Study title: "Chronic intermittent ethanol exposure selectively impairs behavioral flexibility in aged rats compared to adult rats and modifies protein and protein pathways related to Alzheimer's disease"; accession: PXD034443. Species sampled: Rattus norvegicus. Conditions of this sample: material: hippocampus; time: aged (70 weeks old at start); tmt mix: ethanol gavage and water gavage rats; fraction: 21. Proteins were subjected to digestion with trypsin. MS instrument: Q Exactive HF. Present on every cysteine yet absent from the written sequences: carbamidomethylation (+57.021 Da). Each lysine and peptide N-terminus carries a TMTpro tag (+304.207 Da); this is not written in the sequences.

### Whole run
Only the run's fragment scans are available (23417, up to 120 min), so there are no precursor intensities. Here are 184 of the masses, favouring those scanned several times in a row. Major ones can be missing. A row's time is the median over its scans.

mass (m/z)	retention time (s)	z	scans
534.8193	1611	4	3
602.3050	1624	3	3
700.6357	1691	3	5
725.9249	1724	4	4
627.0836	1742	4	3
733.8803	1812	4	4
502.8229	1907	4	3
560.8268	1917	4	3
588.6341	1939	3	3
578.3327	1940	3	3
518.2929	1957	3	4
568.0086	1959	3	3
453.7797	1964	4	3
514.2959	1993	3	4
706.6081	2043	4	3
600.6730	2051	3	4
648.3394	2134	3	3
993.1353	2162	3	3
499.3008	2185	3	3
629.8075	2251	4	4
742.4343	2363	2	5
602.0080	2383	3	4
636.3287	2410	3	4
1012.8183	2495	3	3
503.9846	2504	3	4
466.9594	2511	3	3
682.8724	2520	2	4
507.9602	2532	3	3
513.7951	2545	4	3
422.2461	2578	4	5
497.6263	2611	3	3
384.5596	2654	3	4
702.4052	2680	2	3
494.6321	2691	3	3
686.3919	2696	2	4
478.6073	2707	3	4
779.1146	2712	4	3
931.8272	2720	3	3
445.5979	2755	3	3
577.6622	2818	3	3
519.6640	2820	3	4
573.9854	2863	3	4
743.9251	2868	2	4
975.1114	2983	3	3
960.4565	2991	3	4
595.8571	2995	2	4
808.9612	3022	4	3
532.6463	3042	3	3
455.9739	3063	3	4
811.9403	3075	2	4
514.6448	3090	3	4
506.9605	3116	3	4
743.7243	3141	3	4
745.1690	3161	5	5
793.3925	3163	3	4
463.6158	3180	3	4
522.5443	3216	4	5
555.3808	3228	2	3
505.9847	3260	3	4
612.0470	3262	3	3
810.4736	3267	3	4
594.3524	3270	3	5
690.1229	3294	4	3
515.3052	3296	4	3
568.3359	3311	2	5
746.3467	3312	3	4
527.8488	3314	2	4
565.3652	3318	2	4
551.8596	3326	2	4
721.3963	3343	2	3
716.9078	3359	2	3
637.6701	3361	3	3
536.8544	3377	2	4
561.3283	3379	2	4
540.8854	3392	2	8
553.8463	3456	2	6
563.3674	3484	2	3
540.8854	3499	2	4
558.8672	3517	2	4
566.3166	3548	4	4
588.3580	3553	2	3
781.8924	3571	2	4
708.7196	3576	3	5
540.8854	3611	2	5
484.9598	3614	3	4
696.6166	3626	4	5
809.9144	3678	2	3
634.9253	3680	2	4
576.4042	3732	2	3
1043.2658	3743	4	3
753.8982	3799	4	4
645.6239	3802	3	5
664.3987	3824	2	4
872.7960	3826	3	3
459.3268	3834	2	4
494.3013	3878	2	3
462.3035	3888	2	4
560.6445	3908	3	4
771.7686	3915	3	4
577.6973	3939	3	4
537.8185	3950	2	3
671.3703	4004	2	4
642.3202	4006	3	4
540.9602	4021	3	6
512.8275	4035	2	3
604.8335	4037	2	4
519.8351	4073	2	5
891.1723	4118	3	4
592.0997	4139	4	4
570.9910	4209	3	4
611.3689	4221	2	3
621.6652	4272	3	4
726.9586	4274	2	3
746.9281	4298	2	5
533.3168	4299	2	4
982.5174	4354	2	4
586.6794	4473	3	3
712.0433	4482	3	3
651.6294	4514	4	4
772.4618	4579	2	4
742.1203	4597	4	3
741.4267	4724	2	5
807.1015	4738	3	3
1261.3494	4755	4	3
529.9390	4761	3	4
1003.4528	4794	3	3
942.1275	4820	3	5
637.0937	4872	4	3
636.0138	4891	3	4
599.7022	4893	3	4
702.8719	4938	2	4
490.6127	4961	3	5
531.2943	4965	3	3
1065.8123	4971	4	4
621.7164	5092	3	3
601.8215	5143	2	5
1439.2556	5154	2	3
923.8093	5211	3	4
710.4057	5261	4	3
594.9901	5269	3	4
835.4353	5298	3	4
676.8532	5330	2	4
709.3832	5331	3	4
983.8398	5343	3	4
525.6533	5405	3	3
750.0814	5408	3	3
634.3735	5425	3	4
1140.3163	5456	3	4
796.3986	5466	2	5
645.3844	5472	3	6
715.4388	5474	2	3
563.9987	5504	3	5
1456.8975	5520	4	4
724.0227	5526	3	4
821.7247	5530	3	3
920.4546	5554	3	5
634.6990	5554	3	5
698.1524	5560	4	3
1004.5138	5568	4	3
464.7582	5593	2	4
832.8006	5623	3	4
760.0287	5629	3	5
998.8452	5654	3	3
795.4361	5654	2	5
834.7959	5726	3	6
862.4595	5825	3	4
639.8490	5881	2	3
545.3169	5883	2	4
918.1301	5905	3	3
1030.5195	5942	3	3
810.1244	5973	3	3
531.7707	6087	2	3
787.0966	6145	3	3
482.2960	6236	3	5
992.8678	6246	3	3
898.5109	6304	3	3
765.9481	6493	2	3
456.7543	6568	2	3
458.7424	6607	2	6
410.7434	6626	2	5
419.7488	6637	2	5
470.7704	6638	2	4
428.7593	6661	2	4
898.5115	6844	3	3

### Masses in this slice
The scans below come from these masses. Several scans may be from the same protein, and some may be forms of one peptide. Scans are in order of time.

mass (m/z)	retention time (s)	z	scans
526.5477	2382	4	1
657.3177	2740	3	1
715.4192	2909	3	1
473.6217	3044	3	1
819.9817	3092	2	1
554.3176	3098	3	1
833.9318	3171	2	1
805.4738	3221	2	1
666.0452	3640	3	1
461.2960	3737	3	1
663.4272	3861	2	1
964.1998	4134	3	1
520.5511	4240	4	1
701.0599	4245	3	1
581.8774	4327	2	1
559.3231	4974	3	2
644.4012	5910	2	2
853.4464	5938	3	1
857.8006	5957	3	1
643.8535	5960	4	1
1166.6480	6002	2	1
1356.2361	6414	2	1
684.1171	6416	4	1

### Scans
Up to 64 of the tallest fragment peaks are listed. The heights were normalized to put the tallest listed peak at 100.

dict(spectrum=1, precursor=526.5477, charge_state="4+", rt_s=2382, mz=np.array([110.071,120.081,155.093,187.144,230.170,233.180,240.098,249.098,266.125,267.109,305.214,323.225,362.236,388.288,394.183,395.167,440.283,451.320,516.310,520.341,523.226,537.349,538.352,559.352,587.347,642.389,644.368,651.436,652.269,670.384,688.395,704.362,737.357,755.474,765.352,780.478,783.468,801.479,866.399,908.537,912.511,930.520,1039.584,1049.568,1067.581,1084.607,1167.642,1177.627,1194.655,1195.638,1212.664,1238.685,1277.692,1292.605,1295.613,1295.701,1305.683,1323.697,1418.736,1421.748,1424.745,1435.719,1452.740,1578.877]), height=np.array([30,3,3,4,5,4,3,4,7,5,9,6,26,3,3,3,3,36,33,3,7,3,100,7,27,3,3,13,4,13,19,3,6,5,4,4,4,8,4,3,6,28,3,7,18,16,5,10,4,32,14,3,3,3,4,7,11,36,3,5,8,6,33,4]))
Annotated peaks:
y1 451.320
y2 538.352
y3 651.436
y4 780.478
y5 908.537
b1 362.236
b3 516.310
b4 587.347
b5 688.395
b6 801.479
b7 930.520
b8 1067.581
b9 1195.638
b10 1323.697
b11 1452.740
y2-H2O 520.341
b5-H2O 670.384
b6-H2O 783.468
b7-H2O 912.511
b8-H2O 1049.568
b9-H2O 1177.627
b10-H2O 1305.683
b11-NH3 1435.719
a4 559.352
a8 1039.584
a9 1167.642
a10 1295.701
a11 1424.745
int. EH-H2O 249.098
int. HQ 266.125
int. EH 267.109
int. HQQ 394.183
int. EHQ 395.167
int. EHQQ 523.226
Imm-H 110.071
cleaved tag 305.214
Candidate: GPGATLEHQQEISK
Chance of being right: 99%
Protein: Serine/threonine-protein kinase MRCK beta (Cdc42bpb, Q7TT49)

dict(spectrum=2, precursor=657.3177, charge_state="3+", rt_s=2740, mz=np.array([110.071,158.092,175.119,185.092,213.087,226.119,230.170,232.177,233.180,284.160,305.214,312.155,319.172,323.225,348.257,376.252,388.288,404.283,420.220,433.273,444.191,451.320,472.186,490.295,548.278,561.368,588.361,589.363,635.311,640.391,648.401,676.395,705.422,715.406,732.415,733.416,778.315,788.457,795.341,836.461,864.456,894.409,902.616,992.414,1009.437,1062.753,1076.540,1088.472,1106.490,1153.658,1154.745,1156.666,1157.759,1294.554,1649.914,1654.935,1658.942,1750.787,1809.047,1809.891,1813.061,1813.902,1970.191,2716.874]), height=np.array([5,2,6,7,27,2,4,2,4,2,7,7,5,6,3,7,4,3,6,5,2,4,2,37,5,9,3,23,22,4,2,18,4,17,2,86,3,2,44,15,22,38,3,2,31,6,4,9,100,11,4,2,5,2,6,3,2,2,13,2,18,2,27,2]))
Annotated peaks:
y1 175.119
y3 319.172
y4 420.220
y5 548.278
y6 635.311
y7 795.341
y8 894.409
y9 1009.437
y10 1106.490
y12 1294.554
b1 376.252
b2 433.273
b3 490.295
b4 589.363
b5 676.395
b6 733.416
b7 864.456
b9 1076.540
y1-NH3 158.092
y7-NH3 778.315
y9-NH3 992.414
y10-H2O 1088.472
b6-H2O 715.406
a1 348.257
a4 561.368
a5 648.401
a6 705.422
a7 836.461
int. PD-CO 185.092
int. PD 213.087
int. PDV 312.155
int. PDVC 472.186
cleaved tag 305.214
Candidate: AGGVSGMPDVCSQTGSR
Chance of being right: 99%
Protein: Aspartate beta-hydroxylase domain containing 1 (Asphd1, D3ZWE1)

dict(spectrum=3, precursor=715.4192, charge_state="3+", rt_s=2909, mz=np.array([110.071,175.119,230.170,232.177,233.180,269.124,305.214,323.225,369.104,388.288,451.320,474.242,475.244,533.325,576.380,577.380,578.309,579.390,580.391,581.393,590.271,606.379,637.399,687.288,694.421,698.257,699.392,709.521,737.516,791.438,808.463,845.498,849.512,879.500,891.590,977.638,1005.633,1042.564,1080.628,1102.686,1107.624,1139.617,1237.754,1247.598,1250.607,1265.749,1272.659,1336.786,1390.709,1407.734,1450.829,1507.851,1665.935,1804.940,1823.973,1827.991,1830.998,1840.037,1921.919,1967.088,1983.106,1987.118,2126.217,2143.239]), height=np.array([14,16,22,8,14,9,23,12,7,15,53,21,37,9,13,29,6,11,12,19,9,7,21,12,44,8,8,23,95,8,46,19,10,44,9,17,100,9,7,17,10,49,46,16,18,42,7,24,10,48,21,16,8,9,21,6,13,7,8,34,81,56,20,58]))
Annotated peaks:
y1 451.320
y2 637.399
y3 694.421
y4 808.463
y5 879.500
y6 1042.564
y7 1139.617
y10 1407.734
b1 737.516
b3 891.590
b4 1005.633
b5 1102.686
b6 1265.749
b7 1336.786
b8 1450.829
b9 1507.851
y4-NH3 791.438
y10-NH3 1390.709
a1 709.521
a4 977.638
a6 1237.754
int. PGN 269.124
cleaved tag 305.214
Candidate: KPGNPYANGWK
Chance of being right: 99%
Protein: RNA binding protein fox-1 homolog (Rbfox3, A6HL63)

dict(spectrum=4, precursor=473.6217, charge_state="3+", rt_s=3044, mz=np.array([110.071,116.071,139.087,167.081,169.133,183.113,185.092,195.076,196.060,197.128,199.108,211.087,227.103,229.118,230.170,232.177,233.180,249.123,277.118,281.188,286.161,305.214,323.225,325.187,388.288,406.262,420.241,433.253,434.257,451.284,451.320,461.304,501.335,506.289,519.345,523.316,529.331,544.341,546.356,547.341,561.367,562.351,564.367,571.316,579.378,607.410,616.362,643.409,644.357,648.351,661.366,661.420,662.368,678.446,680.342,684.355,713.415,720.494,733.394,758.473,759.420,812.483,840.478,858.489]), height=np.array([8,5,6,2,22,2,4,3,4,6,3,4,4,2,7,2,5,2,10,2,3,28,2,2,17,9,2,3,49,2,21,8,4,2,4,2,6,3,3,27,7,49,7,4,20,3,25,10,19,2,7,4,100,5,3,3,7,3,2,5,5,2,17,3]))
Annotated peaks: -
Candidate: no peptide assigned

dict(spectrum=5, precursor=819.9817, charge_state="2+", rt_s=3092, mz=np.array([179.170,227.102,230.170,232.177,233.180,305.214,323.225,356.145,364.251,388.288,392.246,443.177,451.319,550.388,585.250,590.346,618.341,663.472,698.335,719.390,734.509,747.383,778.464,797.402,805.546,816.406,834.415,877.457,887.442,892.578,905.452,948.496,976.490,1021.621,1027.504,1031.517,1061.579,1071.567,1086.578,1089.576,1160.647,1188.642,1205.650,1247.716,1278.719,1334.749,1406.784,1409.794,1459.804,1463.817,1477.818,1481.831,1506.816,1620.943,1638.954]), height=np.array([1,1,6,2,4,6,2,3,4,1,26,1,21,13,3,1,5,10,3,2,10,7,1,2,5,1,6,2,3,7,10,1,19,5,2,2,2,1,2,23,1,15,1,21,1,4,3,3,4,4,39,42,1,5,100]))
Annotated peaks:
y1 451.319
y2 550.388
y3 663.472
y4 734.509
y5 805.546
y6 892.578
y7 1021.621
y9 1247.716
b1 392.246
b3 618.341
b4 747.383
b5 834.415
b6 905.452
b7 976.490
b8 1089.576
b9 1188.642
b5-H2O 816.406
b6-H2O 887.442
b8-H2O 1071.567
a1 364.251
a3 590.346
a4 719.390
a6 877.457
a7 948.496
a8 1061.579
a9 1160.647
precursor 1638.954
int. PE 227.102
int. PEE 356.145
int. PEES 443.177
int. PEESAA 585.250
cleaved tag 305.214
Candidate: SPEESAALVK
Chance of being right: 99%
Protein: Geranylgeranyl transferase type-2 subunit alpha (Rabggta, Q08602)

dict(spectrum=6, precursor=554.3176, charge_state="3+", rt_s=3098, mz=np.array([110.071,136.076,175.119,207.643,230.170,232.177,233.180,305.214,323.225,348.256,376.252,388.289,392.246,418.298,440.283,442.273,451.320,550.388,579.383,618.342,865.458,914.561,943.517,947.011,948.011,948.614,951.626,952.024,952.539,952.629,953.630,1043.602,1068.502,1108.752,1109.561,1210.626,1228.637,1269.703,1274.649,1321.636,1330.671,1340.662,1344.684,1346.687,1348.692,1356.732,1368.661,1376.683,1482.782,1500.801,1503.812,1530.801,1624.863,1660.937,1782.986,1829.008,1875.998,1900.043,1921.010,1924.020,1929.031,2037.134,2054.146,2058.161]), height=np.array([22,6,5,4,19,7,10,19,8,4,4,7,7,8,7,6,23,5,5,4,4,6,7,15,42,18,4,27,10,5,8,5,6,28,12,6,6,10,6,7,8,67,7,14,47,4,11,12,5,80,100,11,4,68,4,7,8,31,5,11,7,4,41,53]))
Annotated peaks: -
Candidate: no peptide assigned

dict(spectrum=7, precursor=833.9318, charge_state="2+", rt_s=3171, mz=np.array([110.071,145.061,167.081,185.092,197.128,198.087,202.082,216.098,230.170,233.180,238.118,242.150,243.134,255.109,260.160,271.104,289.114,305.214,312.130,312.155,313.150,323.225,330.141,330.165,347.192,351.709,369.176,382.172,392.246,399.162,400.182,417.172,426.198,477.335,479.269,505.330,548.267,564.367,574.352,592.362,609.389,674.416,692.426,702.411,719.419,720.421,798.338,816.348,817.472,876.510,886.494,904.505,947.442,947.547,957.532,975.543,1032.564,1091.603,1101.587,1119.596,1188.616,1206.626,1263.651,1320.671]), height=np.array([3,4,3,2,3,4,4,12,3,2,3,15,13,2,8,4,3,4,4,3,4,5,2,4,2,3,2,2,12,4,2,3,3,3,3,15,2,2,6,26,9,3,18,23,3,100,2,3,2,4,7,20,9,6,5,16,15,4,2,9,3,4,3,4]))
Annotated peaks:
y2 260.160
y3 347.192
y6 548.267
y11 947.442
b1 392.246
b2 505.330
b3 592.362
b4 720.421
b5 817.472
b6 904.505
b7 975.543
b8 1032.564
b9 1119.596
b10 1206.626
b11 1263.651
b12 1320.671
y2-H2O 242.150
y2-NH3 243.134
y3-NH3 330.165
b3-H2O 574.352
b4-H2O 702.411
b6-H2O 886.494
b7-H2O 957.532
b9-H2O 1101.587
b10-H2O 1188.616
a2 477.335
a3 564.367
a4 692.426
a6 876.510
a7 947.547
a9 1091.603
int. GS 145.061
int. PS-H2O 167.081
int. PS 185.092
int. SQ-H2O 198.087
int. SGG 202.082
int. SQ 216.098
int. GSSG 289.114
int. SQP 313.150
int. GGSQ 330.141
int. SQPS 400.182
cleaved tag 305.214
Candidate: SLSQPSAGSSGGSQL
Chance of being right: 99%
Protein: Syntaphilin (Snph, B5DF41)

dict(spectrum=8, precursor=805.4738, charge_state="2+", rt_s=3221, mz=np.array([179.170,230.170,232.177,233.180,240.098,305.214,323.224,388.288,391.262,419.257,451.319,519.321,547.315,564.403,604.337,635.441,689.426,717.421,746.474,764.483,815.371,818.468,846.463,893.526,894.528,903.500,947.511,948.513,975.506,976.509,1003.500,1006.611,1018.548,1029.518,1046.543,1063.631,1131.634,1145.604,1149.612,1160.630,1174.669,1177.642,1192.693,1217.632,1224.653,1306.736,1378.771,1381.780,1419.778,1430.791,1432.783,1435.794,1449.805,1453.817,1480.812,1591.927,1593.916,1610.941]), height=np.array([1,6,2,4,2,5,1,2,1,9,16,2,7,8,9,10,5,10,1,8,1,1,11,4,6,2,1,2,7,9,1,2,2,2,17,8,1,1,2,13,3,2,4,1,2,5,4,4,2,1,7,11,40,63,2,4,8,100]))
Annotated peaks:
y1 451.319
y2 564.403
y3 635.441
y4 764.483
y5 893.526
y6 1006.611
y7 1063.631
b1 419.257
b2 547.315
b3 604.337
b4 717.421
b5 846.463
b6 975.506
b7 1046.543
y4-H2O 746.474
y8-NH3 1174.669
b7-NH3 1029.518
a1 391.262
a2 519.321
a4 689.426
a5 818.468
a6 947.511
a7 1018.548
cleaved tag 305.214
Candidate: NQGIEEALK
Chance of being right: 99%
Protein: Vinculin (Vcl, P85972)

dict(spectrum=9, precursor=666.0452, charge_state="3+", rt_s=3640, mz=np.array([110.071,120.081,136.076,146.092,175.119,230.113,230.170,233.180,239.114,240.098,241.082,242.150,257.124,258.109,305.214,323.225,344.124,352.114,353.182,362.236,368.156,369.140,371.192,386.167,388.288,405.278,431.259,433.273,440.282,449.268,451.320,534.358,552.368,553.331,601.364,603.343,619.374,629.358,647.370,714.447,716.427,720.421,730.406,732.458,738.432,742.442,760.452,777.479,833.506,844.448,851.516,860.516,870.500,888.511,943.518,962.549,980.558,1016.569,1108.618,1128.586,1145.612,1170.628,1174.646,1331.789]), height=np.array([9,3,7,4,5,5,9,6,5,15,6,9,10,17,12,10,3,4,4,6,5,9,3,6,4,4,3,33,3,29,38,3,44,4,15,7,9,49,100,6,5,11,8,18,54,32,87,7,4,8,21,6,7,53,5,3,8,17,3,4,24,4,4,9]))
Annotated peaks:
y1 451.320
y2 552.368
y4 738.432
y5 851.516
y6 980.558
y7 1108.618
b1 362.236
b2 449.268
b4 647.370
b5 760.452
b6 888.511
b7 1016.569
b8 1145.612
y2-H2O 534.358
y4-H2O 720.421
y5-H2O 833.506
y6-H2O 962.549
b2-H2O 431.259
b4-H2O 629.358
b5-H2O 742.442
b6-H2O 870.500
b8-NH3 1128.586
a4 619.374
a5 732.458
a6 860.516
int. QE-CO 230.113
int. QE-H2O 240.098
int. LQ 242.150
int. QQ 257.124
int. QE 258.109
int. QEL-H2O 353.182
int. QQE-H2O 368.156
int. QEL 371.192
int. QQE 386.167
cleaved tag 305.214
Candidate: GSPTLQQELADTK
Chance of being right: 99%
Protein: Bridge-like lipid transfer protein family member 3A (Bltp3a, A0A8I5ZTR4)

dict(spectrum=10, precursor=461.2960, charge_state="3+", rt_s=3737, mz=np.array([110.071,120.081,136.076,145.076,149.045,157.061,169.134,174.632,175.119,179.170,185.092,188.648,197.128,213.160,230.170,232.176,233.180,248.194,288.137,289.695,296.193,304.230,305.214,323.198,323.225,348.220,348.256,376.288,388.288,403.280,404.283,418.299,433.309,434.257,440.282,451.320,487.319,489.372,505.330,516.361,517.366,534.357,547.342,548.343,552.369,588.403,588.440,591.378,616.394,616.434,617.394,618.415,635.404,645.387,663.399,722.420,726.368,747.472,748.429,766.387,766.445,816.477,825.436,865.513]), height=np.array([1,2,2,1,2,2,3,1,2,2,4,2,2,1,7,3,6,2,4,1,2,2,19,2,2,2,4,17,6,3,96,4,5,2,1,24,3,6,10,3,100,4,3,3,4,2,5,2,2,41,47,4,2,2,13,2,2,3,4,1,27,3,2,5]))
Annotated peaks:
y1 451.320
y2 552.369
y3 635.404
y4 766.445
y5 865.513
b1 404.283
b2 517.366
b3 616.434
b4 747.472
y1-H2O 433.309
y2-H2O 534.357
y3-H2O 617.394
y4-H2O 748.429
a1 376.288
a2 489.372
a3 588.440
int. T[Dehydrated]T 185.092
int. IV 213.160
cleaved tag 305.214
Candidate: VIVMT[Dehydrated]TK
Chance of being right: 80%
Could also be: VIVMTT[Dehydrated]K - 10%
Too few site-determining ions to place the modification firmly.
Protein: Tyrosine-protein phosphatase non-receptor type 11 (Ptpn11, P41499)

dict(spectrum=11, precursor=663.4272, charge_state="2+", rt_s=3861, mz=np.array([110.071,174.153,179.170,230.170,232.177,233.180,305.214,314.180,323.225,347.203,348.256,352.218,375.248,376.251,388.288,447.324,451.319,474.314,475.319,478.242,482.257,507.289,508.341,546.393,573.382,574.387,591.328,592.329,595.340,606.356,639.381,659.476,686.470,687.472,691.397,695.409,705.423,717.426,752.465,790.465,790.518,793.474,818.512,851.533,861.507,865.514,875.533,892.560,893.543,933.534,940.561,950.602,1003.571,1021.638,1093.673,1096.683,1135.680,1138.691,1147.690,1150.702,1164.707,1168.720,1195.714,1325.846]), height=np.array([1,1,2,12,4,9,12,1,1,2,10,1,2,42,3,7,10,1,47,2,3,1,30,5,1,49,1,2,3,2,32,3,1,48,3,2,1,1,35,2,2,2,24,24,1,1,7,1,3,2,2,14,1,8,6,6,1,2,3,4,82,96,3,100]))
Annotated peaks:
y1 451.319
y2 508.341
y3 639.381
y4 752.465
y5 851.533
y6 950.602
b1 376.251
b2 475.319
b3 574.387
b4 687.472
b5 818.512
b6 875.533
a1 348.256
a2 447.324
a3 546.393
a4 659.476
a5 790.518
precursor 1325.846
cleaved tag 305.214
Candidate: AVVLMGK
Chance of being right: 99%
Protein: Large ribosomal subunit protein uL10 (Rplp0, P19945)

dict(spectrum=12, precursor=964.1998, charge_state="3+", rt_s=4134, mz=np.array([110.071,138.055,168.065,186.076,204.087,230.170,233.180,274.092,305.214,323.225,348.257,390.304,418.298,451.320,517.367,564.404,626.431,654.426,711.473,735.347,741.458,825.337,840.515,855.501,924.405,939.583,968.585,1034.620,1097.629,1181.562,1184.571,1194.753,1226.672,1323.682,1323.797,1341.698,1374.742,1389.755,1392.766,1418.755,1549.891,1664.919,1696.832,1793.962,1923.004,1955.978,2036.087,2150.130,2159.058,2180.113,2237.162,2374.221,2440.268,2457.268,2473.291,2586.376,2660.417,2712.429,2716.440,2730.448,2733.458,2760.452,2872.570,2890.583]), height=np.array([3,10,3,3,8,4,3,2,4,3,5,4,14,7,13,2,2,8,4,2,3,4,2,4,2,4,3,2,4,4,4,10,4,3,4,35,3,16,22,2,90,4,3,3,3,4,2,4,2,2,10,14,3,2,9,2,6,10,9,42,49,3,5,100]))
Annotated peaks:
y1 451.320
y2 564.404
y3 711.473
y4 840.515
y5 939.583
y7 1194.753
y8 1323.797
y10 1549.891
y11 1664.919
y12 1793.962
y13 1923.004
y14 2036.087
y15 2150.130
y16 2237.162
y17 2374.221
y18 2473.291
b1 418.298
b2 517.367
b3 654.426
b4 741.458
b5 855.501
b6 968.585
b7 1097.629
b8 1226.672
b9 1341.698
b12 1696.832
b16 2180.113
b18 2440.268
b9-H2O 1323.682
a1 390.304
a3 626.431
precursor 2890.583
Imm-H 110.071
cleaved tag 305.214
Candidate: LVHSNLEEDPEEVRVEFIK
Chance of being right: 99%
Protein: Intraflagellar transport protein 22 homolog (Ift22, Q5FVJ7)

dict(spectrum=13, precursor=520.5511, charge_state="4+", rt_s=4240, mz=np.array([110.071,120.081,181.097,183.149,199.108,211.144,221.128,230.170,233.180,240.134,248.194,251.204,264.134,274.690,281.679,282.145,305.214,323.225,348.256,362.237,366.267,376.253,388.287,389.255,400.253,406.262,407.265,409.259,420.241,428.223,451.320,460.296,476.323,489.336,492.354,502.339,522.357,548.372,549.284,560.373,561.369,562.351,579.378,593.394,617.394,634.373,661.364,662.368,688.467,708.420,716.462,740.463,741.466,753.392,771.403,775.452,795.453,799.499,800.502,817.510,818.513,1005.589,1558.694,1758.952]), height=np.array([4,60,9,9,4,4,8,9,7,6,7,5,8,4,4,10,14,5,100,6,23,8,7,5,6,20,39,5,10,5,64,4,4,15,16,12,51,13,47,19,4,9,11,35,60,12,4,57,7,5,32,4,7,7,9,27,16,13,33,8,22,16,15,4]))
Annotated peaks:
y1 451.320
y2 579.378
y3 708.420
y4 795.453
y6 1005.589
b1 420.241
b2 549.284
b3 662.368
b4 775.452
y2-H2O 561.369
y2-NH3 562.351
y2-NH3^2 281.679
a3 634.373
cleaved tag 305.214
Candidate: DEILPTTPISEQK
Chance of being right: 99%
Protein: Small ribosomal subunit protein uS3 (Rps3, P62909)

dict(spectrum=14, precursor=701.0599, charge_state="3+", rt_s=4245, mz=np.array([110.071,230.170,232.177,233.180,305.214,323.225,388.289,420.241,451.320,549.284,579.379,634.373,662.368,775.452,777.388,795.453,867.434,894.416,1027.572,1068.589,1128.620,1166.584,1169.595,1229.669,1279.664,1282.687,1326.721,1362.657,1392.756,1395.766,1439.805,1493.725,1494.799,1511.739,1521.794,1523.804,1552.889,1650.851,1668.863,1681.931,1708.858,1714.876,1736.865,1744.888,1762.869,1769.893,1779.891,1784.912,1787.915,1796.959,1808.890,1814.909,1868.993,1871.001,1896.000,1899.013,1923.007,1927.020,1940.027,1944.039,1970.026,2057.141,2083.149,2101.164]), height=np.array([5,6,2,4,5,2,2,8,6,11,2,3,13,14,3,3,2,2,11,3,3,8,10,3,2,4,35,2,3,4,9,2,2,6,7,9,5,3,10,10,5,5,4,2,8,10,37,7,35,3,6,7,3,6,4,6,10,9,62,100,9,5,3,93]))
Relative to scan 13, the neutral mass is about 21.98 Da heavier. The peaks in common include scan 13's b1, b2, b3, b4, y1 and y2. Shifted by that mass: that scan's y6 to 1027.572.
Annotated peaks:
y1 451.320
y2 579.379
y6 1027.572
y7 1128.620
y8 1229.669
y9 1326.721
y10 1439.805
y11 1552.889
y12 1681.931
b1 420.241
b2 549.284
b3 662.368
b4 775.452
b12 1650.851
a3 634.373
precursor 2101.164
cleaved tag 305.214
Candidate: DEILPTTPISEQK with a sodium ion in place of a proton (+21.982 Da) (unlocalised)
Chance of being right: 90%
Protein: Small ribosomal subunit protein uS3 (Rps3, P62909)

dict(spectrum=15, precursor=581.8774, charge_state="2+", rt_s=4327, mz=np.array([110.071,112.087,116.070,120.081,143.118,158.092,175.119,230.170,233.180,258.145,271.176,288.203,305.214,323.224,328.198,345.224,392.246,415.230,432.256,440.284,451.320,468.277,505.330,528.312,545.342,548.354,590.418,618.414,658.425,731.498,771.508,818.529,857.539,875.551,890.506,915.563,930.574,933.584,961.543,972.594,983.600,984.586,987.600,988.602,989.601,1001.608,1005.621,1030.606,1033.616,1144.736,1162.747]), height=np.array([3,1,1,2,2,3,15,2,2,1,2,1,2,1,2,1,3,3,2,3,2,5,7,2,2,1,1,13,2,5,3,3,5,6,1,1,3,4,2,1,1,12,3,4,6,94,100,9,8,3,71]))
Annotated peaks:
y1 175.119
y2 288.203
y3 345.224
y4 432.256
y5 545.342
y6 658.425
y7 771.508
b1 392.246
b2 505.330
b3 618.414
b4 731.498
b5 818.529
b6 875.551
y1-NH3 158.092
y2-NH3 271.176
y3-NH3 328.198
y4-NH3 415.230
y5-NH3 528.312
b6-H2O 857.539
a3 590.418
precursor 1162.747
Imm-R-NH3 112.087
cleaved tag 305.214
Candidate: SLLLSGLR
Chance of being right: 99%
Protein: Junctophilin-4 (Jph4, Q69FB3)

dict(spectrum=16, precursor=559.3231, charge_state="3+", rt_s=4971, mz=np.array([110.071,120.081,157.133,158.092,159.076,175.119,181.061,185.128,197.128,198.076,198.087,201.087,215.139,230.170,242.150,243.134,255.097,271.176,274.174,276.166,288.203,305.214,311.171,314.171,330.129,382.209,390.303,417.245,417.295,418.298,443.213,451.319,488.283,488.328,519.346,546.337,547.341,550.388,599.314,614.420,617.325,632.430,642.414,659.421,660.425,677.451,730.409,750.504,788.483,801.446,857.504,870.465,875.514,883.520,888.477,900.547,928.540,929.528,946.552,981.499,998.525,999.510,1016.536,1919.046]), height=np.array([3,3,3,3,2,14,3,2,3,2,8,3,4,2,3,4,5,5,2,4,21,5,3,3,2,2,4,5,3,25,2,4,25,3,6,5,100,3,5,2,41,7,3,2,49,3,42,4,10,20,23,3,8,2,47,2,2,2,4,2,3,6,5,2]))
Annotated peaks:
y1 175.119
y2 288.203
y3 417.245
y4 488.283
y5 617.325
y6 730.409
y7 801.446
y8 888.477
y9 1016.536
b1 418.298
b2 547.341
b3 660.425
b4 788.483
b5 875.514
b6 946.552
y1-NH3 158.092
y2-NH3 271.176
y5-H2O 599.314
y8-H2O 870.465
y9-H2O 998.525
y9-NH3 999.510
b3-H2O 642.414
b5-H2O 857.504
b6-H2O 928.540
b6-NH3 929.528
a1 390.303
a2 519.346
a3 632.430
int. AL-CO 157.133
int. SA 159.076
int. AL 185.128
int. EA 201.087
int. EL-CO 215.139
int. LQ 242.150
int. EL 243.134
int. ALE 314.171
int. EAE 330.129
int. LEAE 443.213
cleaved tag 305.214
Candidate: LELQSALEAEIR
Chance of being right: 99%
Protein: Serine/threonine-protein kinase MRCK beta (Cdc42bpb, Q7TT49)

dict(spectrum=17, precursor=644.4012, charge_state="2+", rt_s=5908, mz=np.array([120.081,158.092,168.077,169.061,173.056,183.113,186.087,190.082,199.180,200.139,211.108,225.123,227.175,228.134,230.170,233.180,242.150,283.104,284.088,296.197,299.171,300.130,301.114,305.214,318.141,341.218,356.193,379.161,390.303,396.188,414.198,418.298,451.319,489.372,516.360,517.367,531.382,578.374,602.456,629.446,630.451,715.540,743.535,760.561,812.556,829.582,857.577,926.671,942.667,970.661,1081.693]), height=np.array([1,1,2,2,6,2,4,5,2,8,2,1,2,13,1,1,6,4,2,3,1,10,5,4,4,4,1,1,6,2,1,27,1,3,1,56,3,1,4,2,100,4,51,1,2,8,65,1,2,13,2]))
Annotated peaks:
y2 190.082
y3 318.141
b1 418.298
b2 517.367
b3 630.451
b4 743.535
b5 857.577
b6 970.661
y2-NH3 173.056
y3-H2O 300.130
y3-NH3 301.114
y4-NH3 414.198
b7-NH3 1081.693
a1 390.303
a2 489.372
a3 602.456
a4 715.540
a5 829.582
a6 942.667
int. QG-CO 158.092
int. QG 186.087
int. LL-CO 199.180
int. LN-CO 200.139
int. LL 227.175
int. LN 228.134
int. LQ 242.150
int. LQG 299.171
int. LLN 341.218
int. NLQ 356.193
cleaved tag 305.214
Candidate: LVLLNLQGN
Chance of being right: 99%
Protein: Geranylgeranyl transferase type-2 subunit alpha (Rabggta, Q08602)

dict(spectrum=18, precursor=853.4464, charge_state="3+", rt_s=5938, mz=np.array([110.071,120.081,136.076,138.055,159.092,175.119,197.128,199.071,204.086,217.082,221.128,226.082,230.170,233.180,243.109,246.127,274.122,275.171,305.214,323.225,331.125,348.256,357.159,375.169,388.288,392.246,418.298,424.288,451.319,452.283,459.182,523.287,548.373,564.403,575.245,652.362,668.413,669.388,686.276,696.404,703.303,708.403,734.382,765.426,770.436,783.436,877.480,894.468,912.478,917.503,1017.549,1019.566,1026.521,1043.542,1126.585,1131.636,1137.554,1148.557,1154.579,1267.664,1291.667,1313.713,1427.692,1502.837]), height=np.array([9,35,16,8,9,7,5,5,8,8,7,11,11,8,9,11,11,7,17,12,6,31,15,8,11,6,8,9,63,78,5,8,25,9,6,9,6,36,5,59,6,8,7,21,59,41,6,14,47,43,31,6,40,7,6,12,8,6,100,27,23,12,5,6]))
Annotated peaks:
y1 451.319
y2 669.388
y3 770.436
y4 917.503
y6 1131.636
y7 1291.667
b1 452.283
b3 696.404
b4 783.436
b5 912.478
b6 1026.521
b7 1154.579
b8 1267.664
b9 1427.692
y2-NH3 652.362
b4-H2O 765.426
b5-H2O 894.468
b7-NH3 1137.554
a1 424.288
a3 668.413
a7 1126.585
int. SE-H2O 199.071
int. SE 217.082
int. NQ 243.109
int. IC-CO 246.127
int. IC 274.122
int. SEN 331.125
int. CLT-H2O 357.159
int. CLT 375.169
int. SENQ 459.182
int. PFSEN 575.245
int. PFSENQ 703.303
Imm-F 120.081
Imm-W 159.092
cleaved tag 305.214
Candidate: FPFSENQICLTFTW[Dioxidation]K
Chance of being right: 90%
Protein: Programmed cell death 6-interacting protein (Pdcd6ip, Q9QZA2)

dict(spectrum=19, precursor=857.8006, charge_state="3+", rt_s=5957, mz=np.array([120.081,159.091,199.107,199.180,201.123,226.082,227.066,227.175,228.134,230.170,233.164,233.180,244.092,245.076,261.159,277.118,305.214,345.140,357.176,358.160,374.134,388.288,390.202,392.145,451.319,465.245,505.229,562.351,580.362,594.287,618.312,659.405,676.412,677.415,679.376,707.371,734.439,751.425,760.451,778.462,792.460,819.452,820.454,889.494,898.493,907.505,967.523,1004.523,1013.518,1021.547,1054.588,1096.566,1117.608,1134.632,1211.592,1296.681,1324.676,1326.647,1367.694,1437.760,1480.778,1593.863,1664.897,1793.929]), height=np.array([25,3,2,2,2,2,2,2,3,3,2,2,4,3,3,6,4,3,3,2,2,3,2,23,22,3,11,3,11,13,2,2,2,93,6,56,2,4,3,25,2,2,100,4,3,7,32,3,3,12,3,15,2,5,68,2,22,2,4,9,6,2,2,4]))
Annotated peaks:
y1 451.319
y2 580.362
y3 677.415
y4 778.462
y5 907.505
y6 1021.547
y7 1134.632
b1 465.245
b2 594.287
b3 707.371
b4 820.454
b5 967.523
b6 1096.566
b7 1211.592
b8 1324.676
b9 1437.760
b11 1664.897
b12 1793.929
y2-H2O 562.351
y3-H2O 659.405
y4-H2O 760.451
y5-H2O 889.494
y6-NH3 1004.523
y7-NH3 1117.608
a3 679.376
a4 792.460
a8 1296.681
int. TP 199.107
int. IL-CO 199.180
int. NE-H2O 226.082
int. ED-H2O 227.066
int. IL 227.175
int. LN 228.134
int. LF-CO 233.164
int. NE 244.092
int. ED 245.076
int. LF 261.159
int. FE 277.118
int. NET 345.140
int. LNE 357.176
int. EDL 358.160
int. FED-H2O 374.134
int. LFE 390.202
int. FED 392.145
int. LFED 505.229
Imm-F 120.081
cleaved tag 305.214
Candidate: CEILFEDLLLNETPEK
Chance of being right: 99%
Protein: Protein odr-4 homolog (Odr4, A0A8I6AVP7)

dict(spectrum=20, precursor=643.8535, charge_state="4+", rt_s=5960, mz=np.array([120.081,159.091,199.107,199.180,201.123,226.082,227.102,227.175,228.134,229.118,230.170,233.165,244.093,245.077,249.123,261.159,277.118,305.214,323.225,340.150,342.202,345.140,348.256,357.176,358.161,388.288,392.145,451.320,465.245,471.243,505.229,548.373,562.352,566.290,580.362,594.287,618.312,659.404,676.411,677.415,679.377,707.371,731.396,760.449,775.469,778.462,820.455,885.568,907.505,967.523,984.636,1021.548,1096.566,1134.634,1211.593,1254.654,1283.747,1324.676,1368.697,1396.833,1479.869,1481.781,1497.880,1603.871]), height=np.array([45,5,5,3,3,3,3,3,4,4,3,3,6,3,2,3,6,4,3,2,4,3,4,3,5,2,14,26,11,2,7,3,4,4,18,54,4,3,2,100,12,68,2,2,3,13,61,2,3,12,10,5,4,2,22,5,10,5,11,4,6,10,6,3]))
Annotated peaks:
y1 451.320
y2 580.362
y3 677.415
y4 778.462
y5 907.505
y6 1021.548
y7 1134.634
b1 465.245
b2 594.287
b3 707.371
b4 820.455
b5 967.523
b6 1096.566
b7 1211.593
b8 1324.676
y2-H2O 562.352
y3-H2O 659.404
y4-H2O 760.449
a2 566.290
a3 679.377
int. TP 199.107
int. IL-CO 199.180
int. DL-CO 201.123
int. NE-H2O 226.082
int. PE 227.102
int. IL 227.175
int. LN 228.134
int. DL 229.118
int. LF-CO 233.165
int. NE 244.093
int. ED 245.077
int. FE-CO 249.123
int. LF 261.159
int. FE 277.118
int. EDL-H2O 340.150
int. DLL 342.202
int. NET 345.140
int. LNE 357.176
int. EDL 358.161
int. FED 392.145
int. EDLL 471.243
int. LFED 505.229
Imm-F 120.081
cleaved tag 305.214
Candidate: CEILFEDLLLNETPEK picked at isotope +1
Chance of being right: 99%
Protein: Protein odr-4 homolog (Odr4, A0A8I6AVP7)

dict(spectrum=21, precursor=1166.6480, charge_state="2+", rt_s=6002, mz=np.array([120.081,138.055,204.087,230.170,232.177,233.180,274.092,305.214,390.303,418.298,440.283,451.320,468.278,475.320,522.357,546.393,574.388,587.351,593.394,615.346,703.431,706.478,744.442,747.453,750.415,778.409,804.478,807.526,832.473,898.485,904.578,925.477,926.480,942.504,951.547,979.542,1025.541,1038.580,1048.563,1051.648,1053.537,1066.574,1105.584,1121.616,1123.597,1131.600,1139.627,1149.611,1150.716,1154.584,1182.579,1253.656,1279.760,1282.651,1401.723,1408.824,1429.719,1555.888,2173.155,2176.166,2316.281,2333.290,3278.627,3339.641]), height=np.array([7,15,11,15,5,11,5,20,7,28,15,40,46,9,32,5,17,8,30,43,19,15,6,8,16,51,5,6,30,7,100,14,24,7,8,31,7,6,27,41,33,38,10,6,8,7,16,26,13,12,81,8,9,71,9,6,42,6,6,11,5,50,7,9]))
Annotated peaks:
y1 451.320
y2 522.357
y3 593.394
y4 706.478
y5 807.526
y6 904.578
y7 1051.648
y8 1150.716
y9 1279.760
b1 468.278
b2 615.346
b3 778.409
b4 925.477
b5 1053.537
b6 1182.579
a1 440.283
a2 587.351
a3 750.415
a5 1025.541
a6 1154.584
Imm-F 120.081
cleaved tag 305.214
Candidate: YFYFQEVFPTLAAK
Chance of being right: 99%
Protein: Programmed cell death 6-interacting protein (Pdcd6ip, Q9QZA2)

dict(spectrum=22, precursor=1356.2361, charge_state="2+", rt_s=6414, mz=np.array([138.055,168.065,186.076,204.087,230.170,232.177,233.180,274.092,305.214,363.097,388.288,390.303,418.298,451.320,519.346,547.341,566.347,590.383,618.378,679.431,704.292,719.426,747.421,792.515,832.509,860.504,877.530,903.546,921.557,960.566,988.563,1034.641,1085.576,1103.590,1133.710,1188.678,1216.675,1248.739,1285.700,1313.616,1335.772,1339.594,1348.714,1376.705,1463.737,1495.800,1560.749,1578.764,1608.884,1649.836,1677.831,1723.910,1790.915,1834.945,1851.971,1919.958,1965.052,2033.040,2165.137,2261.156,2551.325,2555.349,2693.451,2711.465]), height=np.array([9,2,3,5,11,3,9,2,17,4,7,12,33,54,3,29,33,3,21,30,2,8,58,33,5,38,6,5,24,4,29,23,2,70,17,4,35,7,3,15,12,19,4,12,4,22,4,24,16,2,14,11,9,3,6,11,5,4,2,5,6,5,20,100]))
Annotated peaks:
y1 451.320
y2 566.347
y3 679.431
y4 792.515
y5 921.557
y6 1034.641
y7 1133.710
y8 1248.739
y9 1335.772
y10 1495.800
y11 1608.884
y12 1723.910
y13 1851.971
y14 1965.052
y16 2165.137
b1 418.298
b2 547.341
b3 618.378
b4 747.421
b5 860.504
b6 988.563
b7 1103.590
b8 1216.675
b9 1376.705
b10 1463.737
b11 1578.764
b12 1677.831
b13 1790.915
b14 1919.958
b15 2033.040
b17 2261.156
y5-H2O 903.546
y13-NH3 1834.945
b7-H2O 1085.576
b11-H2O 1560.749
a1 390.303
a2 519.346
a3 590.383
a4 719.426
a5 832.509
a6 960.566
a8 1188.678
a9 1348.714
a12 1649.836
precursor 2711.465
int. CSD 363.097
cleaved tag 305.214
Candidate: IEAELQDICSDVLELLDK
Chance of being right: 99%
Protein: 14-3-3 protein beta/alpha (Ywhab, P35213)

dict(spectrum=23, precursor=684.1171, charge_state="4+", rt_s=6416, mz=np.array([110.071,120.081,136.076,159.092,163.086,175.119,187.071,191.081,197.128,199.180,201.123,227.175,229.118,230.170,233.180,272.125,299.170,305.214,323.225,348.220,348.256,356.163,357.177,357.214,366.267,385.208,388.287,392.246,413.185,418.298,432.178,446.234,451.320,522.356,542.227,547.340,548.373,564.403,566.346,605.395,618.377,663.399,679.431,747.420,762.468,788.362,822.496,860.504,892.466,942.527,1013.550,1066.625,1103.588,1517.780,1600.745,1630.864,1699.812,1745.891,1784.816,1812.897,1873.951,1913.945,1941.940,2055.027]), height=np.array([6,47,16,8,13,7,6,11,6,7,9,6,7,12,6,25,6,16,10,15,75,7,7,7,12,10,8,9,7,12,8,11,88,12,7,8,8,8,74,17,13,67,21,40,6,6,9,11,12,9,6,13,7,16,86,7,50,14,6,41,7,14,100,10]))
Compared with scan 22, the neutral mass is about 21.98 Da heavier. Recurring here: scan 22's b2, b3, b4, b5, b7, y1, y2 and y3. Shifted by that mass: scan 22's b11 to 1600.745, b12 to 1699.812, b13 to 1812.897, b14 to 1941.940, b15 to 2055.027.
Annotated peaks:
y1 451.320
y2 566.346
y3 679.431
y10 1517.780
y11 1630.864
y12 1745.891
y13 1873.951
b1 418.298
b2 547.340
b3 618.377
b4 747.420
b5 860.504
b7 1103.588
b11 1600.745
b12 1699.812
b13 1812.897
b14 1941.940
b15 2055.027
a14 1913.945
int. LL-CO 199.180
int. DI-CO 201.123
int. LL 227.175
int. DI 229.118
int. LQD 357.177
cleaved tag 305.214
Candidate: IEAELQDICSDVLELLDK and a sodium ion in place of a proton (+21.982 Da), position not fixed by the fragments
Chance of being right: 90%
Protein: 14-3-3 protein beta/alpha (Ywhab, P35213)

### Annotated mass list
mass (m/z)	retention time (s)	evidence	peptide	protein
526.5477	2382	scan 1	GPGATLEHQQEISK	Cdc42bpb
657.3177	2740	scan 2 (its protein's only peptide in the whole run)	AGGVSGMPDVCSQTGSR	Asphd1 (rests on one peptide)
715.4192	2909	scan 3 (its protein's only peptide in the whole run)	KPGNPYANGWK	Rbfox3 (rests on one peptide)
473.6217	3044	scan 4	unlabelled	-
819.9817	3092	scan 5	SPEESAALVK	Rabggta
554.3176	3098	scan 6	unlabelled	-
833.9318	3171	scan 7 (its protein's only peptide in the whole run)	SLSQPSAGSSGGSQL	Snph (rests on one peptide)
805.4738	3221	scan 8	NQGIEEALK	Vcl
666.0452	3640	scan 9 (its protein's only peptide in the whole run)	GSPTLQQELADTK	Bltp3a (rests on one peptide)
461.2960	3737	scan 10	VIVMT[Dehydrated]TK (site uncertain)	Ptpn11
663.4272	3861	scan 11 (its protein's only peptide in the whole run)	AVVLMGK	Rplp0 (rests on one peptide)
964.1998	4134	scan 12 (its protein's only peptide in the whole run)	LVHSNLEEDPEEVRVEFIK	Ift22 (rests on one peptide)
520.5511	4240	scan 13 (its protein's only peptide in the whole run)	DEILPTTPISEQK	Rps3 (rests on one peptide)
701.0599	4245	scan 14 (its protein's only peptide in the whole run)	DEILPTTPISEQK with a sodium ion in place of a proton (+21.982 Da); the site is not settled	Rps3 (rests on one peptide)
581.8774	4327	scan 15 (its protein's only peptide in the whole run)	SLLLSGLR	Jph4 (rests on one peptide)
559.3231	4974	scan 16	LELQSALEAEIR	Cdc42bpb
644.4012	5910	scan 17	LVLLNLQGN	Rabggta
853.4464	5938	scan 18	FPFSENQICLTFTW[Dioxidation]K	Pdcd6ip
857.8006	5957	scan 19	CEILFEDLLLNETPEK	Odr4
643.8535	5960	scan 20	CEILFEDLLLNETPEK picked at isotope +1	Odr4
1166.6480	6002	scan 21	YFYFQEVFPTLAAK	Pdcd6ip
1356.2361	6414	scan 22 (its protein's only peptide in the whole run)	IEAELQDICSDVLELLDK	Ywhab (rests on one peptide)
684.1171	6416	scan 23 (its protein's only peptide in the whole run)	IEAELQDICSDVLELLDK + a sodium ion in place of a proton (+21.982 Da) (site open)	Ywhab (rests on one peptide)

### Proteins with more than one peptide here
- Scans 1 and 16: 2 peptides of Serine/threonine-protein kinase MRCK beta (Cdc42bpb, Q7TT49). These scans cover residues 672-685 and 877-888 of its 1713 residues.
- Scans 5 and 17: 2 peptides of Geranylgeranyl transferase type-2 subunit alpha (Rabggta, Q08602). These scans cover residues 81-90 and 535-543 of its 567 residues.
- Scans 18 and 21: 2 peptides of Programmed cell death 6-interacting protein (Pdcd6ip, Q9QZA2). These scans cover residues 82-96 and 240-253 of its 873 residues.